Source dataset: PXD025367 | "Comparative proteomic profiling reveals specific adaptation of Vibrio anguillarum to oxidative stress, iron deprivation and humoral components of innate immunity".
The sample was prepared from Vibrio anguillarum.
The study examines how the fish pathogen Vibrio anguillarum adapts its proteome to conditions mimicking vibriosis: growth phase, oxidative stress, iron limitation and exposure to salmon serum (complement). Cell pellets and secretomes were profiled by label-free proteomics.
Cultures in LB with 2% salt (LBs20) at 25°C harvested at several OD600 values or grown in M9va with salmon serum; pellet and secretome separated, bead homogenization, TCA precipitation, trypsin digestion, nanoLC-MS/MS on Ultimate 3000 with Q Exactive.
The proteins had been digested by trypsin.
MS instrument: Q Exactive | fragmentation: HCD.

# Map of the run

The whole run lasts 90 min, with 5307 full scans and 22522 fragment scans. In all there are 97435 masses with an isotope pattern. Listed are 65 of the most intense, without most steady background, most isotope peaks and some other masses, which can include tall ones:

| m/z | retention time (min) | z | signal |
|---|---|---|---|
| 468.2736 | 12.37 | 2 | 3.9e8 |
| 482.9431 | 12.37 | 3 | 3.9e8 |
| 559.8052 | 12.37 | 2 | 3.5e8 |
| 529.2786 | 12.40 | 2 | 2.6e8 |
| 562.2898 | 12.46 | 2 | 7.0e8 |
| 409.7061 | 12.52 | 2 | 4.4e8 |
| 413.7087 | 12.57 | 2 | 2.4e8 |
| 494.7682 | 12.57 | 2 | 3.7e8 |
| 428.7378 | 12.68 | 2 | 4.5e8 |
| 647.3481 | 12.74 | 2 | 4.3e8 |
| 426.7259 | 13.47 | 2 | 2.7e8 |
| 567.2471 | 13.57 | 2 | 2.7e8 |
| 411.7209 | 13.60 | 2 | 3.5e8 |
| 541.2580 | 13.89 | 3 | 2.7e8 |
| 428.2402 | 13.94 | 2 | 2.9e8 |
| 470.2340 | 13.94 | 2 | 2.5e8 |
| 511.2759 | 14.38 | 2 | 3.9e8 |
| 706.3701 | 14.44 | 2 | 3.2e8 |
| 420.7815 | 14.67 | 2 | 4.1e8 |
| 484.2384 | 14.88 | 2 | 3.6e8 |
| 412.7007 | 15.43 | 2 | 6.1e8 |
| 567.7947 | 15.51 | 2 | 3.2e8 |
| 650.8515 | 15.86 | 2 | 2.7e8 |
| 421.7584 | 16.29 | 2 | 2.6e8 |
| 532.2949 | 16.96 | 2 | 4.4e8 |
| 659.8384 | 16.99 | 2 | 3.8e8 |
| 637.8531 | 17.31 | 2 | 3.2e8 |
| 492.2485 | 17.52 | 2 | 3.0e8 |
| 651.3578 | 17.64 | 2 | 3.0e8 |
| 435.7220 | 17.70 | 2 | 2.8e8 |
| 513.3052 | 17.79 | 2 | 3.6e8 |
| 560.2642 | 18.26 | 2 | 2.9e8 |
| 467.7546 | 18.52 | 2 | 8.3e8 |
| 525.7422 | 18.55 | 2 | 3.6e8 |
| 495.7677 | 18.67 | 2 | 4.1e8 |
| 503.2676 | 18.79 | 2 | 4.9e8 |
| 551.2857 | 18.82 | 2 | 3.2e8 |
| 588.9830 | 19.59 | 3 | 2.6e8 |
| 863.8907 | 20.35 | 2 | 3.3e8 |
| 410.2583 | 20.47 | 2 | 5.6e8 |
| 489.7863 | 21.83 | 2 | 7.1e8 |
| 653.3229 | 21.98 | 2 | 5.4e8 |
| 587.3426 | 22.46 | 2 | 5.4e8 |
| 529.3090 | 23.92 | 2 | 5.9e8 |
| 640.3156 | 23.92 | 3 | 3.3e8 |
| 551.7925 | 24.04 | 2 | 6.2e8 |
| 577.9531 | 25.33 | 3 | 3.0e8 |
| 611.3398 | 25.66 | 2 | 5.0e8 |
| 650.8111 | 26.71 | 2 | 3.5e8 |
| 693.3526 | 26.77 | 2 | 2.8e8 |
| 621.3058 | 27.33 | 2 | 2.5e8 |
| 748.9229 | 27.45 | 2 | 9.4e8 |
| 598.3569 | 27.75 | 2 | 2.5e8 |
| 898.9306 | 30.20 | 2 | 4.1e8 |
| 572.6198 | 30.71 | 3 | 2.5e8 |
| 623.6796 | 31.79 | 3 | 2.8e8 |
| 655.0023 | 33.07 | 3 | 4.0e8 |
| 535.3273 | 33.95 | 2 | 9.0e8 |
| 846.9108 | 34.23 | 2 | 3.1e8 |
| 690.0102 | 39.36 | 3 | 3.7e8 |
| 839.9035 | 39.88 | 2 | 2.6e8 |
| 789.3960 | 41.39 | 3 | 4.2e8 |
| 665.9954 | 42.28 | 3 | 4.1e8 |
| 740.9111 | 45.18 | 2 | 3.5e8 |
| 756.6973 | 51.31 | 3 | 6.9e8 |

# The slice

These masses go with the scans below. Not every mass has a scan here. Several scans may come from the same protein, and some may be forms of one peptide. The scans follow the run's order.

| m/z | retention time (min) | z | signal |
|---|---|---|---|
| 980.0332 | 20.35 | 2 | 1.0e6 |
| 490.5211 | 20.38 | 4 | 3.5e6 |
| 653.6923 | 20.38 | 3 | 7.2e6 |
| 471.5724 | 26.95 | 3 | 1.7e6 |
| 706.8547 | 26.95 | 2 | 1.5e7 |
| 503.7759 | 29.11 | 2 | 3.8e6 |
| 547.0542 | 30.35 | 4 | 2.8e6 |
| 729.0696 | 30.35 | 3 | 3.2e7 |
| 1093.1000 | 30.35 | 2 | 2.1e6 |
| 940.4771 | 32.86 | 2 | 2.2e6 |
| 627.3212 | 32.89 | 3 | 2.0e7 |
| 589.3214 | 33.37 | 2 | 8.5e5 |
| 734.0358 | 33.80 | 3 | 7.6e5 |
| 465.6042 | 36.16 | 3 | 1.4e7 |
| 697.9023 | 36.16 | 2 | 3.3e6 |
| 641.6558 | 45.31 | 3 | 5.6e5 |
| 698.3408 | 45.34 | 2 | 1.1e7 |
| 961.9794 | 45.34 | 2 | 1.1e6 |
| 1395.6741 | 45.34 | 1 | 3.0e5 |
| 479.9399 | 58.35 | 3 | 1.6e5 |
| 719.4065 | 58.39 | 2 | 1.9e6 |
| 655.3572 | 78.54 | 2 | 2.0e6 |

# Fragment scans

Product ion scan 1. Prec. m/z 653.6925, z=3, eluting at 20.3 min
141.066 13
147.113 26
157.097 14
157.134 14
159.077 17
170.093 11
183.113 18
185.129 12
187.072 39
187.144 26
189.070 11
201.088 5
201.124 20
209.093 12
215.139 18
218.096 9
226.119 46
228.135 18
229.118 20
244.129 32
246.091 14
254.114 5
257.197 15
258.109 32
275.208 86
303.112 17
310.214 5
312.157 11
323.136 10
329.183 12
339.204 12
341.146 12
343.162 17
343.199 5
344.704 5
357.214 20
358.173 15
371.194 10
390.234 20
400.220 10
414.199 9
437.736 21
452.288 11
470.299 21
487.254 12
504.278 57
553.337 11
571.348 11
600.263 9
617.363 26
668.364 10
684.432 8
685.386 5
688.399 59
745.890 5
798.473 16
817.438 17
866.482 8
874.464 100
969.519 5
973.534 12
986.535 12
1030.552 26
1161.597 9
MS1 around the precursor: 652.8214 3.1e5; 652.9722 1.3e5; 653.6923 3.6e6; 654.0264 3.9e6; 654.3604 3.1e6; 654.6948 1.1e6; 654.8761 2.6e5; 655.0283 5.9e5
ID: IDKITLNMGVGEAINDKK
Certainty: confident
From: Large ribosomal subunit protein uL5 (rplE, A0A191W6H8)
Ion assignments: y1 at 147.113 | internal-GV at 157.097 | internal-AI-CO at 157.134 | internal-GE-CO at 159.077 | internal-AI at 185.129 | internal-GE at 187.072 | internal-IT-CO at 187.144 | internal-MG at 189.070 | internal-EA at 201.088 | a2 at 201.124 | internal-IT at 215.139 | internal-NM-CO at 218.096 | internal-LN at 228.135 | b2 at 229.118 | y4-NH3^2 at 244.129 | internal-NM at 246.091 | y2-H2O at 257.197 | internal-GEA at 258.109 | y2 at 275.208 | internal-NMG at 303.112 | internal-TLN at 329.183 | b3-H2O at 339.204 | internal-IND at 343.162 | y6^2 at 344.704 | b3 at 357.214 | internal-NDK at 358.173 | internal-GEAI at 371.194 | y3 at 390.234 | y7-H2O^2 at 400.220 | internal-AIND at 414.199 | y8^2 at 437.736 | b4-H2O at 452.288 | b4 at 470.299 | y4-NH3 at 487.254 | y4 at 504.278 | b5-H2O at 553.337 | b5 at 571.348 | y5 at 617.363 | b6 at 684.432 | y6 at 688.399 | b7 at 798.473 | y7 at 817.438 | y8 at 874.464 | y9 at 973.534 | b9 at 986.535 | y10 at 1030.552 | y11 at 1161.597

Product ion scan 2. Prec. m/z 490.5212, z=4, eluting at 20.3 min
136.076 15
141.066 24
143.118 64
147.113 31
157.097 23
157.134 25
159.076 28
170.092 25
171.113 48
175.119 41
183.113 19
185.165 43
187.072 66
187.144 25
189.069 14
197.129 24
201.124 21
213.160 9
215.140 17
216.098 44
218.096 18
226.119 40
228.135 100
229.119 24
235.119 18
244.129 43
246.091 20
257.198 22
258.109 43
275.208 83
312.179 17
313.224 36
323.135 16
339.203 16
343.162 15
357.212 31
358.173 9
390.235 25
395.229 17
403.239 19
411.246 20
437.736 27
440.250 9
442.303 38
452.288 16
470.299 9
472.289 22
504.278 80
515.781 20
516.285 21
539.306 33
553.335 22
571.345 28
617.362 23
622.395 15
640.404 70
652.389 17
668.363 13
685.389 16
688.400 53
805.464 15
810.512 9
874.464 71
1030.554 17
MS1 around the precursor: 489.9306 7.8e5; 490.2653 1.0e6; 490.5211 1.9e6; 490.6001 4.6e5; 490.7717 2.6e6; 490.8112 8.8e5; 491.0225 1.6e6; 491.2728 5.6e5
The same neutral mass as scan 1, at another charge and at about the same time. The peaks in common include scan 1's y2, y3, y4, y5, y6, y8, y8^2 and y10.
ID: IDKITLNMGVGEAINDKK
Certainty: confident
From: Large ribosomal subunit protein uL5 (rplE, A0A191W6H8)
Ion assignments: y1 at 147.113 | a2 at 201.124 | b2 at 229.119 | y4-NH3^2 at 244.129 | y2-H2O at 257.198 | internal-GEA at 258.109 | y2 at 275.208 | b3-H2O at 339.203 | internal-IND at 343.162 | b3 at 357.212 | internal-NDK at 358.173 | y3 at 390.235 | y8^2 at 437.736 | a4 at 442.303 | b4-H2O at 452.288 | b4 at 470.299 | y4 at 504.278 | y10^2 at 515.781 | y10^2 M+1 at 516.285 | b5-H2O at 553.335 | b5 at 571.345 | y5 at 617.362 | y6 at 688.400 | y8 at 874.464 | y10 at 1030.554

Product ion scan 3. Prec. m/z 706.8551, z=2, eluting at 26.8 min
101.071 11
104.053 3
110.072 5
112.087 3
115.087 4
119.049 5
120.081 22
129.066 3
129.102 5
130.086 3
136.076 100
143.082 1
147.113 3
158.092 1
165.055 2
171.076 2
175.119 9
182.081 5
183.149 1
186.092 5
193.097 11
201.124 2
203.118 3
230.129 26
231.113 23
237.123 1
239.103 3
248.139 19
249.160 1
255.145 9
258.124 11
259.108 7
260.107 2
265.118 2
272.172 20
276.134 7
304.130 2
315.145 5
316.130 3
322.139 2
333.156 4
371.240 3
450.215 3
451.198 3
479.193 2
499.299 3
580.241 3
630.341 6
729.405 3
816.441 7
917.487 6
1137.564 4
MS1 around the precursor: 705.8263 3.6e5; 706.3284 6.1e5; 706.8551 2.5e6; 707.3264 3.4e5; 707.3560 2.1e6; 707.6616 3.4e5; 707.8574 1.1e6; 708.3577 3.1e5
ID: QFGYTSVMQVPR
Certainty: confident
From: Large ribosomal subunit protein uL5 (rplE, A0A191W6H8)
Ion assignments: a1 at 101.071 | Imm-M at 104.053 | Imm-R-NH3 at 112.087 | Imm-F at 120.081 | Imm-Y at 136.076 | y1-NH3 at 158.092 | y1 at 175.119 | internal-YT-CO at 237.123 | a2 at 248.139 | y2-NH3 at 255.145 | b2-H2O at 258.124 | b2-NH3 at 259.108 | internal-MQ at 260.107 | internal-YT at 265.118 | y2 at 272.172 | b2 at 276.134 | internal-GYT-H2O at 304.130 | b3-H2O at 315.145 | b3-NH3 at 316.130 | internal-GYT at 322.139 | b3 at 333.156 | y3 at 371.240 | b4-NH3 at 479.193 | y4 at 499.299 | b5-NH3 at 580.241 | y5 at 630.341 | y6 at 729.405 | y7 at 816.441 | y8 at 917.487 | y10 at 1137.564

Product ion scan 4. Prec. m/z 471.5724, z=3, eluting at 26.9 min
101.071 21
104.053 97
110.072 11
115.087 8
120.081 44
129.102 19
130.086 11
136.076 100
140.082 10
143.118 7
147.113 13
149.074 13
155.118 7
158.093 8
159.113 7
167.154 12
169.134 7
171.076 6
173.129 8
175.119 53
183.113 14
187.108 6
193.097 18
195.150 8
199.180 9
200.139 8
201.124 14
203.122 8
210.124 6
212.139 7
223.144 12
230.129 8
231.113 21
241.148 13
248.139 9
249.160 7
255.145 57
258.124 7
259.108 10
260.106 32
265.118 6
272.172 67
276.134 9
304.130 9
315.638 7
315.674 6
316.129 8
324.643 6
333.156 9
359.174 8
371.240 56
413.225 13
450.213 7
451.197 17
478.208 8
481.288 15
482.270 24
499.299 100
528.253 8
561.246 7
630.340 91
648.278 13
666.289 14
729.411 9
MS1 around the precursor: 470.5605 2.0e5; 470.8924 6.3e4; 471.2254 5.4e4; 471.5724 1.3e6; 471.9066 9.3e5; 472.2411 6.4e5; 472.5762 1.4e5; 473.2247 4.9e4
The same neutral mass as scan 3, at another charge and at about the same time. The peaks in common include scan 3's b2, b3, y1, y2, y3, y4, y5 and y6.
ID: QFGYTSVMQVPR
Certainty: confident
From: Large ribosomal subunit protein uL5 (rplE, A0A191W6H8)
Ion assignments: a1 at 101.071 | Imm-M at 104.053 | Imm-F at 120.081 | Imm-Y at 136.076 | y1-NH3 at 158.093 | internal-SV-CO at 159.113 | y1 at 175.119 | internal-SV at 187.108 | a2 at 248.139 | y2-NH3 at 255.145 | b2-H2O at 258.124 | b2-NH3 at 259.108 | internal-MQ at 260.106 | internal-YT at 265.118 | y2 at 272.172 | b2 at 276.134 | y5^2 at 315.674 | b3-NH3 at 316.129 | b3 at 333.156 | internal-VMQ at 359.174 | y3 at 371.240 | b4-H2O at 478.208 | y4-H2O at 481.288 | y4-NH3 at 482.270 | y4 at 499.299 | y5 at 630.340 | b6-H2O at 666.289 | y6 at 729.411

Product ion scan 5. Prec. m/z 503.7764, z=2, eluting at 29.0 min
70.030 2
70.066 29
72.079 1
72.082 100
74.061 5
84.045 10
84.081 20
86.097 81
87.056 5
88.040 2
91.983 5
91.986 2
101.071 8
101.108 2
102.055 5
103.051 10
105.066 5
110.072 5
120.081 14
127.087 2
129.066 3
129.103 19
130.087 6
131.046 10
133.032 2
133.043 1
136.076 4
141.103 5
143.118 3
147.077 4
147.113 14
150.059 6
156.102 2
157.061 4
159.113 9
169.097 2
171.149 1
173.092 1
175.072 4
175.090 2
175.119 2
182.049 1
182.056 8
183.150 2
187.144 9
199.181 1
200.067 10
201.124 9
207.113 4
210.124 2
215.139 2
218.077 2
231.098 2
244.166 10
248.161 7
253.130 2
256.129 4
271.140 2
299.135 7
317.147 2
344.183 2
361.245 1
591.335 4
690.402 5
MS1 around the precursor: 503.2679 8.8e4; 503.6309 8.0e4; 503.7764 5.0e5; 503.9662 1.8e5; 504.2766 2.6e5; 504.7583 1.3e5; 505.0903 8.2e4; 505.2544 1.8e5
ID: (+43.01)-SSVVTELTK
Certainty: probable
From: Large ribosomal subunit protein uL5 (rplE, A0A191W6H8)
Ion assignments: Imm-V at 72.082 | Imm-T at 74.061 | Imm-E-H2O at 84.045 | Imm-K-NH3 at 84.081 | Imm-L/I at 86.097 | Imm-K at 101.108 | Imm-E at 102.055 | a1 at 103.051 | y1-H2O at 129.103 | y1-NH3 at 130.087 | b1 at 131.046 | y1 at 147.113 | internal-LT-CO at 187.144 | b2-H2O at 200.067 | internal-VT at 201.124 | internal-LT at 215.139 | b2 at 218.077 | internal-TE at 231.098 | y2 at 248.161 | b3-H2O at 299.135 | b3 at 317.147 | internal-TEL at 344.183 | y3 at 361.245 | y5 at 591.335 | y6 at 690.402

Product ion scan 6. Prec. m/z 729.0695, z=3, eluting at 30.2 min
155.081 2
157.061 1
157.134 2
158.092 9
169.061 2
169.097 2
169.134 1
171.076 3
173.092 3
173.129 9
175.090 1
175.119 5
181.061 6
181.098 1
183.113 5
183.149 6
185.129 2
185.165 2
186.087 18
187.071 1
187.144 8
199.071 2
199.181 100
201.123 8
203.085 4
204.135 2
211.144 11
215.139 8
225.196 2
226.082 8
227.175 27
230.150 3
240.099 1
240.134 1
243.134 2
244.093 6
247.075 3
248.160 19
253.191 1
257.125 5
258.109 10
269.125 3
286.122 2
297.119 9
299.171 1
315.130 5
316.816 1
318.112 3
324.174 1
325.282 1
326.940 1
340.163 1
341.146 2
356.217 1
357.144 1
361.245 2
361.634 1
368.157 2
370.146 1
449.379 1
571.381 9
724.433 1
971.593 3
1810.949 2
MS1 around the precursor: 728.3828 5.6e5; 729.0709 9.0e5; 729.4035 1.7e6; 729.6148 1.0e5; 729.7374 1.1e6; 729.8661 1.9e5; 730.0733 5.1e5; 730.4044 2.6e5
ID: LLENAAADMATISGQKPLITK
Certainty: probable
From: Large ribosomal subunit protein uL5 (rplE, A0A191W6H8)
Ion assignments: internal-AT-H2O at 155.081 | internal-NA-CO at 158.092 | internal-AT at 173.092 | internal-IS-CO at 173.129 | internal-MA-CO at 175.090 | internal-IS-H2O at 183.113 | internal-PL-CO at 183.149 | internal-NA at 186.087 | internal-AD at 187.071 | internal-TI-CO at 187.144 | a2 at 199.181 | internal-IS at 201.123 | internal-MA at 203.085 | internal-PL at 211.144 | internal-TI at 215.139 | internal-EN-H2O at 226.082 | b2 at 227.175 | y2-H2O at 230.150 | internal-LE at 243.134 | internal-EN at 244.093 | internal-DM at 247.075 | y2 at 248.160 | internal-NAA at 257.125 | internal-AAD at 258.109 | internal-ENA-H2O at 297.119 | internal-ENA at 315.130 | internal-ADM at 318.112 | b3 at 356.217 | y3 at 361.245 | y5 at 571.381 | y9 at 971.593

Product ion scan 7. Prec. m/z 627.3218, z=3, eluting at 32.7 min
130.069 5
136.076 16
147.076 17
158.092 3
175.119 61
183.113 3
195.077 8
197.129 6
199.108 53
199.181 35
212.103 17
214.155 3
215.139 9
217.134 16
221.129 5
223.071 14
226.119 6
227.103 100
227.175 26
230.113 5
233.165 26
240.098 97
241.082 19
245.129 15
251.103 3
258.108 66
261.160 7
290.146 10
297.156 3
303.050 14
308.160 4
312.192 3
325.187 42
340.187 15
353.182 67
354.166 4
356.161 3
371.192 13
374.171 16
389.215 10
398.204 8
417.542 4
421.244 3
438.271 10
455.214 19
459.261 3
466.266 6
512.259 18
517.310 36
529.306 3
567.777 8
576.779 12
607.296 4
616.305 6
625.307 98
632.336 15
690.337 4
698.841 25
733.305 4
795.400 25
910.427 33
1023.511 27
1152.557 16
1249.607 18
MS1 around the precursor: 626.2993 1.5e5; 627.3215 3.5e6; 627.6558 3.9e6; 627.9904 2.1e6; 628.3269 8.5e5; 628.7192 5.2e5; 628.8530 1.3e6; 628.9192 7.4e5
ID: EQIIFPEIDYDKVDR
Certainty: confident
From: Large ribosomal subunit protein uL5 (rplE, A0A191W6H8)
Ion assignments: Imm-Y at 136.076 | y1-NH3 at 158.092 | y1 at 175.119 | internal-PE-CO at 199.108 | internal-II-CO at 199.181 | internal-FP-CO at 217.134 | internal-PE at 227.103 | internal-II at 227.175 | a2 at 230.113 | internal-IF-CO at 233.165 | b2-H2O at 240.098 | b2-NH3 at 241.082 | internal-FP at 245.129 | b2 at 258.108 | internal-IF at 261.160 | y2 at 290.146 | y5-NH3^2 at 308.160 | internal-PEI at 340.187 | b3-H2O at 353.182 | b3-NH3 at 354.166 | internal-FPE-H2O at 356.161 | b3 at 371.192 | internal-FPE at 374.171 | y3 at 389.215 | y6^2 at 398.204 | internal-PEID at 455.214 | b4-H2O at 466.266 | y8^2 at 512.259 | y4 at 517.310 | y9-H2O^2 at 567.777 | y9^2 at 576.779 | y10-H2O^2 at 616.305 | y10^2 at 625.307 | y5 at 632.336 | y11^2 at 698.841 | internal-PEIDYD at 733.305 | y6 at 795.400 | y7 at 910.427 | y8 at 1023.511 | y9 at 1152.557 | y10 at 1249.607

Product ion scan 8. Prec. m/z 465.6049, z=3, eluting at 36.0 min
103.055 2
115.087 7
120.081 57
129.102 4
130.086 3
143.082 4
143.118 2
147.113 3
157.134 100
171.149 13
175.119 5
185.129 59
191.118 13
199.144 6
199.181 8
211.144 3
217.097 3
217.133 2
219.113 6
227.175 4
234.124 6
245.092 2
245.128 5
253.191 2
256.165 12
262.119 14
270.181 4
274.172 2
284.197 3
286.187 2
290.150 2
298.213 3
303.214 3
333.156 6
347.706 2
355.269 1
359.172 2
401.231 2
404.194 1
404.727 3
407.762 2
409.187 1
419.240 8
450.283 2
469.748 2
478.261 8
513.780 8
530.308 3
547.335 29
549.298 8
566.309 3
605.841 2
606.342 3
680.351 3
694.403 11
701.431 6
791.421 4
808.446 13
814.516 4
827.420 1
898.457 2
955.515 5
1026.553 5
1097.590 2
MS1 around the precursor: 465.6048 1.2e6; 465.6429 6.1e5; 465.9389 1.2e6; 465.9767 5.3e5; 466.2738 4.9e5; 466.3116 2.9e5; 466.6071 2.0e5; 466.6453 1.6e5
ID: ALLAAFNFPFRK
Certainty: confident
From: Large ribosomal subunit protein uL5 (rplE, A0A191W6H8)
Ion assignments: internal-AA-CO at 115.087 | Imm-F at 120.081 | y1-H2O at 129.102 | y1-NH3 at 130.086 | internal-AA at 143.082 | y1 at 147.113 | a2 at 157.134 | b2 at 185.129 | internal-AF-CO at 191.118 | internal-LL-CO at 199.181 | y3-NH3^2 at 217.133 | internal-AF at 219.113 | internal-LL at 227.175 | internal-FN-CO at 234.124 | internal-FP at 245.128 | internal-LAA at 256.165 | internal-FN at 262.119 | y4^2 at 274.172 | y2-NH3 at 286.187 | internal-AAF at 290.150 | b3 at 298.213 | y2 at 303.214 | internal-AFN at 333.156 | y5^2 at 347.706 | internal-NFP at 359.172 | internal-PFR at 401.231 | internal-AAFN at 404.194 | y6^2 at 404.727 | internal-FNF at 409.187 | y3 at 450.283 | y7-NH3^2 at 469.748 | y7^2 at 478.261 | y8^2 at 513.780 | y4-NH3 at 530.308 | y4 at 547.335 | y9^2 at 549.298 | y10^2 at 605.841 | y10^2 M+1 at 606.342 | y5 at 694.403 | y6-NH3 at 791.421 | y6 at 808.446 | y7 at 955.515 | y8 at 1026.553 | y9 at 1097.590

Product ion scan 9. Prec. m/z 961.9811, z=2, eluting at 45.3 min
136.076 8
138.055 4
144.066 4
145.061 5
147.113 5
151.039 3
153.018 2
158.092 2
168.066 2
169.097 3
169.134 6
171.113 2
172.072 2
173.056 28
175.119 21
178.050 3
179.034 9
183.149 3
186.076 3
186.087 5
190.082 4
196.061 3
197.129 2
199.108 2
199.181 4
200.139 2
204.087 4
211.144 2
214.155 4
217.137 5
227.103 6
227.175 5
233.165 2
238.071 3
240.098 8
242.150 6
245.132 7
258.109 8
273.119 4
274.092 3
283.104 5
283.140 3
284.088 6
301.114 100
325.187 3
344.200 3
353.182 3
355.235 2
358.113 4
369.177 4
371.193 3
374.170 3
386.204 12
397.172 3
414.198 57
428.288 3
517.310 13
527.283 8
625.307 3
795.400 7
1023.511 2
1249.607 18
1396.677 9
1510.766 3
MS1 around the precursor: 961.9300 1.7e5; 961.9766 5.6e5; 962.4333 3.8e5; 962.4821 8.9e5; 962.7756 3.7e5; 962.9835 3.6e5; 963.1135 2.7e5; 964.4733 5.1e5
Relative to scan 7, the neutral mass is about 43.00 Da heavier. Shared peaks include that scan's y1, y4, y6, y8, y10 and y10^2. Moved by the same mass: that scan's b2 to 301.114, b3 to 414.198.
ID: (+43.01)-EQIIFPEIDYDKVDR
Certainty: probable
From: Large ribosomal subunit protein uL5 (rplE, A0A191W6H8)
Ion assignments: Imm-Y at 136.076 | a1 at 145.061 | y1-NH3 at 158.092 | b1 at 173.056 | y1 at 175.119 | internal-PE-CO at 199.108 | internal-II-CO at 199.181 | internal-QI-CO at 214.155 | internal-PE at 227.103 | internal-II at 227.175 | internal-QI at 242.150 | a2 at 273.119 | b2-H2O at 283.104 | b2-NH3 at 284.088 | b2 at 301.114 | internal-QII at 355.235 | internal-FPE at 374.170 | a3 at 386.204 | b3-NH3 at 397.172 | b3 at 414.198 | y4 at 517.310 | b4 at 527.283 | y10^2 at 625.307 | y6 at 795.400 | y8 at 1023.511 | y10 at 1249.607 | y11 at 1396.677

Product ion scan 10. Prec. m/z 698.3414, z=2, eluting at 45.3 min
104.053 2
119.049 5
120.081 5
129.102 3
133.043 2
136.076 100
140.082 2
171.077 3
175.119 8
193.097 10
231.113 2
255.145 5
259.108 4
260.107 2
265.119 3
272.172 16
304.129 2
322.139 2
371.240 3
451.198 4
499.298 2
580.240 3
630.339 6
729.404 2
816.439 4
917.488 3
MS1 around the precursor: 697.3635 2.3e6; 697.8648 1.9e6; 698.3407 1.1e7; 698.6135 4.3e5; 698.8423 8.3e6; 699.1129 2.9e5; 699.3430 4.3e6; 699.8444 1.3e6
Relative to scan 4, the neutral mass is about 17.03 Da lighter. The peaks in common include scan 4's y1, y2, y3, y4, y5 and y6. Moved by the same mass: that scan's b2 to 259.108.
ID: (-17.03)-QFGYTSVMQVPR
Certainty: confident
From: Large ribosomal subunit protein uL5 (rplE, A0A191W6H8)
Ion assignments: Imm-M at 104.053 | Imm-F at 120.081 | Imm-Y at 136.076 | y1 at 175.119 | a2 at 231.113 | y2-NH3 at 255.145 | b2 at 259.108 | internal-MQ at 260.107 | internal-YT at 265.119 | y2 at 272.172 | internal-GYT-H2O at 304.129 | internal-GYT at 322.139 | y3 at 371.240 | y4 at 499.298 | b5 at 580.240 | y5 at 630.339 | y6 at 729.404 | y7 at 816.439 | y8 at 917.488

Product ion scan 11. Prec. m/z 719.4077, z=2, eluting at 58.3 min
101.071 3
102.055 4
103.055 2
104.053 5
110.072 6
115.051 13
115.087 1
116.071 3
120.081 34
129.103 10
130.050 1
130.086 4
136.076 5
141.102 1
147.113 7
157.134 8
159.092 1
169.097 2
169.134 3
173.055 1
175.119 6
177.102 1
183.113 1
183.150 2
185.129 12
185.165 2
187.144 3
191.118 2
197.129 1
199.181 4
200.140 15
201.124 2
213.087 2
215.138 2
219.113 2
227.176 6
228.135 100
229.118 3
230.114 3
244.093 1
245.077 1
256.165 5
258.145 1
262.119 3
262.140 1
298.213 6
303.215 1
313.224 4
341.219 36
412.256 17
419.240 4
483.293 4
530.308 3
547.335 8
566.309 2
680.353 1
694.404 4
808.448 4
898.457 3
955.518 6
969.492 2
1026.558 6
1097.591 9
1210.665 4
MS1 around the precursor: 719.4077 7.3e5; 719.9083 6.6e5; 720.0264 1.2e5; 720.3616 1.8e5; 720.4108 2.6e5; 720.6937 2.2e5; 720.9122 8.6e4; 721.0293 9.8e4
Relative to scan 8, the neutral mass is about 43.01 Da heavier. Shared peaks include that scan's y1, y2, y4, y5, y6, y7, y8 and y9. Shifted by that mass: that scan's b2 to 228.135, b3 to 341.219.
ID: (+43.01)-ALLAAFNFPFRK
Certainty: probable
From: Large ribosomal subunit protein uL5 (rplE, A0A191W6H8)
Ion assignments: b1 at 115.051 | Imm-F at 120.081 | y1-H2O at 129.103 | y1-NH3 at 130.086 | y1 at 147.113 | internal-LA-CO at 157.134 | internal-LA at 185.129 | internal-AF-CO at 191.118 | internal-LL-CO at 199.181 | a2 at 200.140 | internal-AF at 219.113 | internal-LL at 227.176 | b2 at 228.135 | internal-LAA at 256.165 | internal-FN at 262.119 | internal-LLA at 298.213 | y2 at 303.215 | a3 at 313.224 | b3 at 341.219 | b4 at 412.256 | b5 at 483.293 | y4-NH3 at 530.308 | y4 at 547.335 | y5 at 694.404 | y6 at 808.448 | y7 at 955.518 | y8 at 1026.558 | y9 at 1097.591 | y10 at 1210.665

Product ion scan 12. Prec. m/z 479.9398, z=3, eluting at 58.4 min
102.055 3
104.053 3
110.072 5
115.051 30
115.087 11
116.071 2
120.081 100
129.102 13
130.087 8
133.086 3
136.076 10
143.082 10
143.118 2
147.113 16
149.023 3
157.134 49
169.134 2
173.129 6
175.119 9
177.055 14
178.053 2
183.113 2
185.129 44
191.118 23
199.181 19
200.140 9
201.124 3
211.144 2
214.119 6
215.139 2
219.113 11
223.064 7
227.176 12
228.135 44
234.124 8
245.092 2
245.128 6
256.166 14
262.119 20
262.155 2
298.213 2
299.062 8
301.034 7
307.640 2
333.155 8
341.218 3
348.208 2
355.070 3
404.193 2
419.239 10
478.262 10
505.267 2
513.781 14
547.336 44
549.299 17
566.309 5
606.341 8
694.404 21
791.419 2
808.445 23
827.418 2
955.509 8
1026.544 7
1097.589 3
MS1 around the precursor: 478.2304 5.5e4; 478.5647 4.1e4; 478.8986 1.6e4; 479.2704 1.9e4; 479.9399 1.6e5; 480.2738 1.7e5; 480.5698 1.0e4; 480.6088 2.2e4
Same neutral mass as scan 11, at another charge and at about the same time. Recurring here: scan 11's b3, y1, y4, y5, y6, y7, y8 and y9.
ID: (+43.01)-ALLAAFNFPFRK
Certainty: likely
From: Large ribosomal subunit protein uL5 (rplE, A0A191W6H8), if the peptide is right
Ion assignments: b1 at 115.051 | internal-AA-CO at 115.087 | Imm-F at 120.081 | y1-H2O at 129.102 | y1-NH3 at 130.087 | internal-AA at 143.082 | y1 at 147.113 | internal-LA-CO at 157.134 | internal-LA at 185.129 | internal-AF-CO at 191.118 | internal-LL-CO at 199.181 | a2 at 200.140 | internal-AF at 219.113 | internal-LL at 227.176 | b2 at 228.135 | internal-FN-CO at 234.124 | internal-FP at 245.128 | internal-LAA at 256.166 | internal-FN at 262.119 | internal-LLA at 298.213 | internal-AFN at 333.155 | b3 at 341.218 | internal-AAFN at 404.193 | y7^2 at 478.262 | y8-NH3^2 at 505.267 | y8^2 at 513.781 | y4 at 547.336 | y9^2 at 549.299 | y5 at 694.404 | y6-NH3 at 791.419 | y6 at 808.445 | y7 at 955.509 | y8 at 1026.544 | y9 at 1097.589

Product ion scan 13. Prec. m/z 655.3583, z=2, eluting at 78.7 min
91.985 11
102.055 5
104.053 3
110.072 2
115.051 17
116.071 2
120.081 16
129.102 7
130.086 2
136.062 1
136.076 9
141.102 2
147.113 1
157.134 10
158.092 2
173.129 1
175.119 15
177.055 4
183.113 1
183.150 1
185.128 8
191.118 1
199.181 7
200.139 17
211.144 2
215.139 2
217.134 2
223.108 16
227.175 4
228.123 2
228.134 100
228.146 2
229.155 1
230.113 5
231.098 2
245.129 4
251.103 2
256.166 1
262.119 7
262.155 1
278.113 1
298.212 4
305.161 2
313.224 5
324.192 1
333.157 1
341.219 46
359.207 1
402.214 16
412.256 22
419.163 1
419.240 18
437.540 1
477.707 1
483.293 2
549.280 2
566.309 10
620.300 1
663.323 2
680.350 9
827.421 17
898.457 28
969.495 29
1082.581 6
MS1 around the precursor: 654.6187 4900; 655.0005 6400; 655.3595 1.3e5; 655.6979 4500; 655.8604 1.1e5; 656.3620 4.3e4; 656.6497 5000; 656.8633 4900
Relative to scan 11, this peptide measures about 128.10 Da lighter. Shared peaks include scan 11's b1, b2, b3, b4 and b5. Moved by the same mass: that scan's y2 to 175.119 (y1 here), y4 to 419.240 (y3 here), y5 to 566.309 (y4 here), y6 to 680.350 (y5 here), y7 to 827.421 (y6 here).
ID: (+43.01)-ALLAAFNFPFR
Certainty: probable
From: Large ribosomal subunit protein uL5 (rplE, A0A191W6H8)
Ion assignments: b1 at 115.051 | Imm-F at 120.081 | internal-LA-CO at 157.134 | y1-NH3 at 158.092 | y1 at 175.119 | internal-LA at 185.128 | internal-LL-CO at 199.181 | a2 at 200.139 | internal-FP-CO at 217.134 | internal-LL at 227.175 | b2 at 228.134 | internal-FP at 245.129 | internal-LAA at 256.166 | internal-FN at 262.119 | internal-LLA at 298.212 | y2-NH3 at 305.161 | a3 at 313.224 | internal-AFN at 333.157 | b3 at 341.219 | y3-NH3 at 402.214 | b4 at 412.256 | y3 at 419.240 | b5 at 483.293 | y4-NH3 at 549.280 | y4 at 566.309 | y5-NH3 at 663.323 | y5 at 680.350 | y6 at 827.421 | y7 at 898.457 | y8 at 969.495 | y9 at 1082.581

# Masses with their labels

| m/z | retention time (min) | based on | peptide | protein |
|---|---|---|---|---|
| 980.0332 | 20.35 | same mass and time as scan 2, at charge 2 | IDKITLNMGVGEAINDKK | rplE |
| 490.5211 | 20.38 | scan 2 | IDKITLNMGVGEAINDKK | rplE |
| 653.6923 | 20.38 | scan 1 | IDKITLNMGVGEAINDKK | rplE |
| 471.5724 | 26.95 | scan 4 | QFGYTSVMQVPR | rplE |
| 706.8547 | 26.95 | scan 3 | QFGYTSVMQVPR | rplE |
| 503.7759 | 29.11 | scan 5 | (+43.01)-SSVVTELTK | rplE |
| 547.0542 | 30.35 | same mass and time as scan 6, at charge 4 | LLENAAADMATISGQKPLITK | rplE |
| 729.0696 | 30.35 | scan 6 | LLENAAADMATISGQKPLITK | rplE |
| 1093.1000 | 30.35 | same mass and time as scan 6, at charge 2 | LLENAAADMATISGQKPLITK | rplE |
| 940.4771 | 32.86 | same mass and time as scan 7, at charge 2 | EQIIFPEIDYDKVDR | rplE |
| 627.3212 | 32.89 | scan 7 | EQIIFPEIDYDKVDR | rplE |
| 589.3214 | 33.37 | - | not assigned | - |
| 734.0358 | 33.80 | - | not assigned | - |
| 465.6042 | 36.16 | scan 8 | ALLAAFNFPFRK | rplE |
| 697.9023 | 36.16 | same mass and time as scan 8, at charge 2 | ALLAAFNFPFRK | rplE |
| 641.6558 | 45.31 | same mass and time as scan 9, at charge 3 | (+43.01)-EQIIFPEIDYDKVDR | rplE |
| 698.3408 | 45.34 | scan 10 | (-17.03)-QFGYTSVMQVPR | rplE |
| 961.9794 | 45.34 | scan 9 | (+43.01)-EQIIFPEIDYDKVDR | rplE |
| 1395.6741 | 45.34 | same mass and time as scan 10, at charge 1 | (-17.03)-QFGYTSVMQVPR | rplE |
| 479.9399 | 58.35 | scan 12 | (+43.01)-ALLAAFNFPFRK (uncertain) | rplE, if the peptide is right |
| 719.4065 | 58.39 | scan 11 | (+43.01)-ALLAAFNFPFRK | rplE |
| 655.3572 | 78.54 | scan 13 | (+43.01)-ALLAAFNFPFR | rplE |

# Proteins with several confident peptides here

- Scans 1, 2, 3, 4, 5, 6, 7, 8, 9, 10, 11 and 13: 7 peptides of Large ribosomal subunit protein uL5 (rplE, A0A191W6H8). These scans cover residues 10-69, 134-148 and 168-179 of its 179 residues. Scan 12 may belong here too.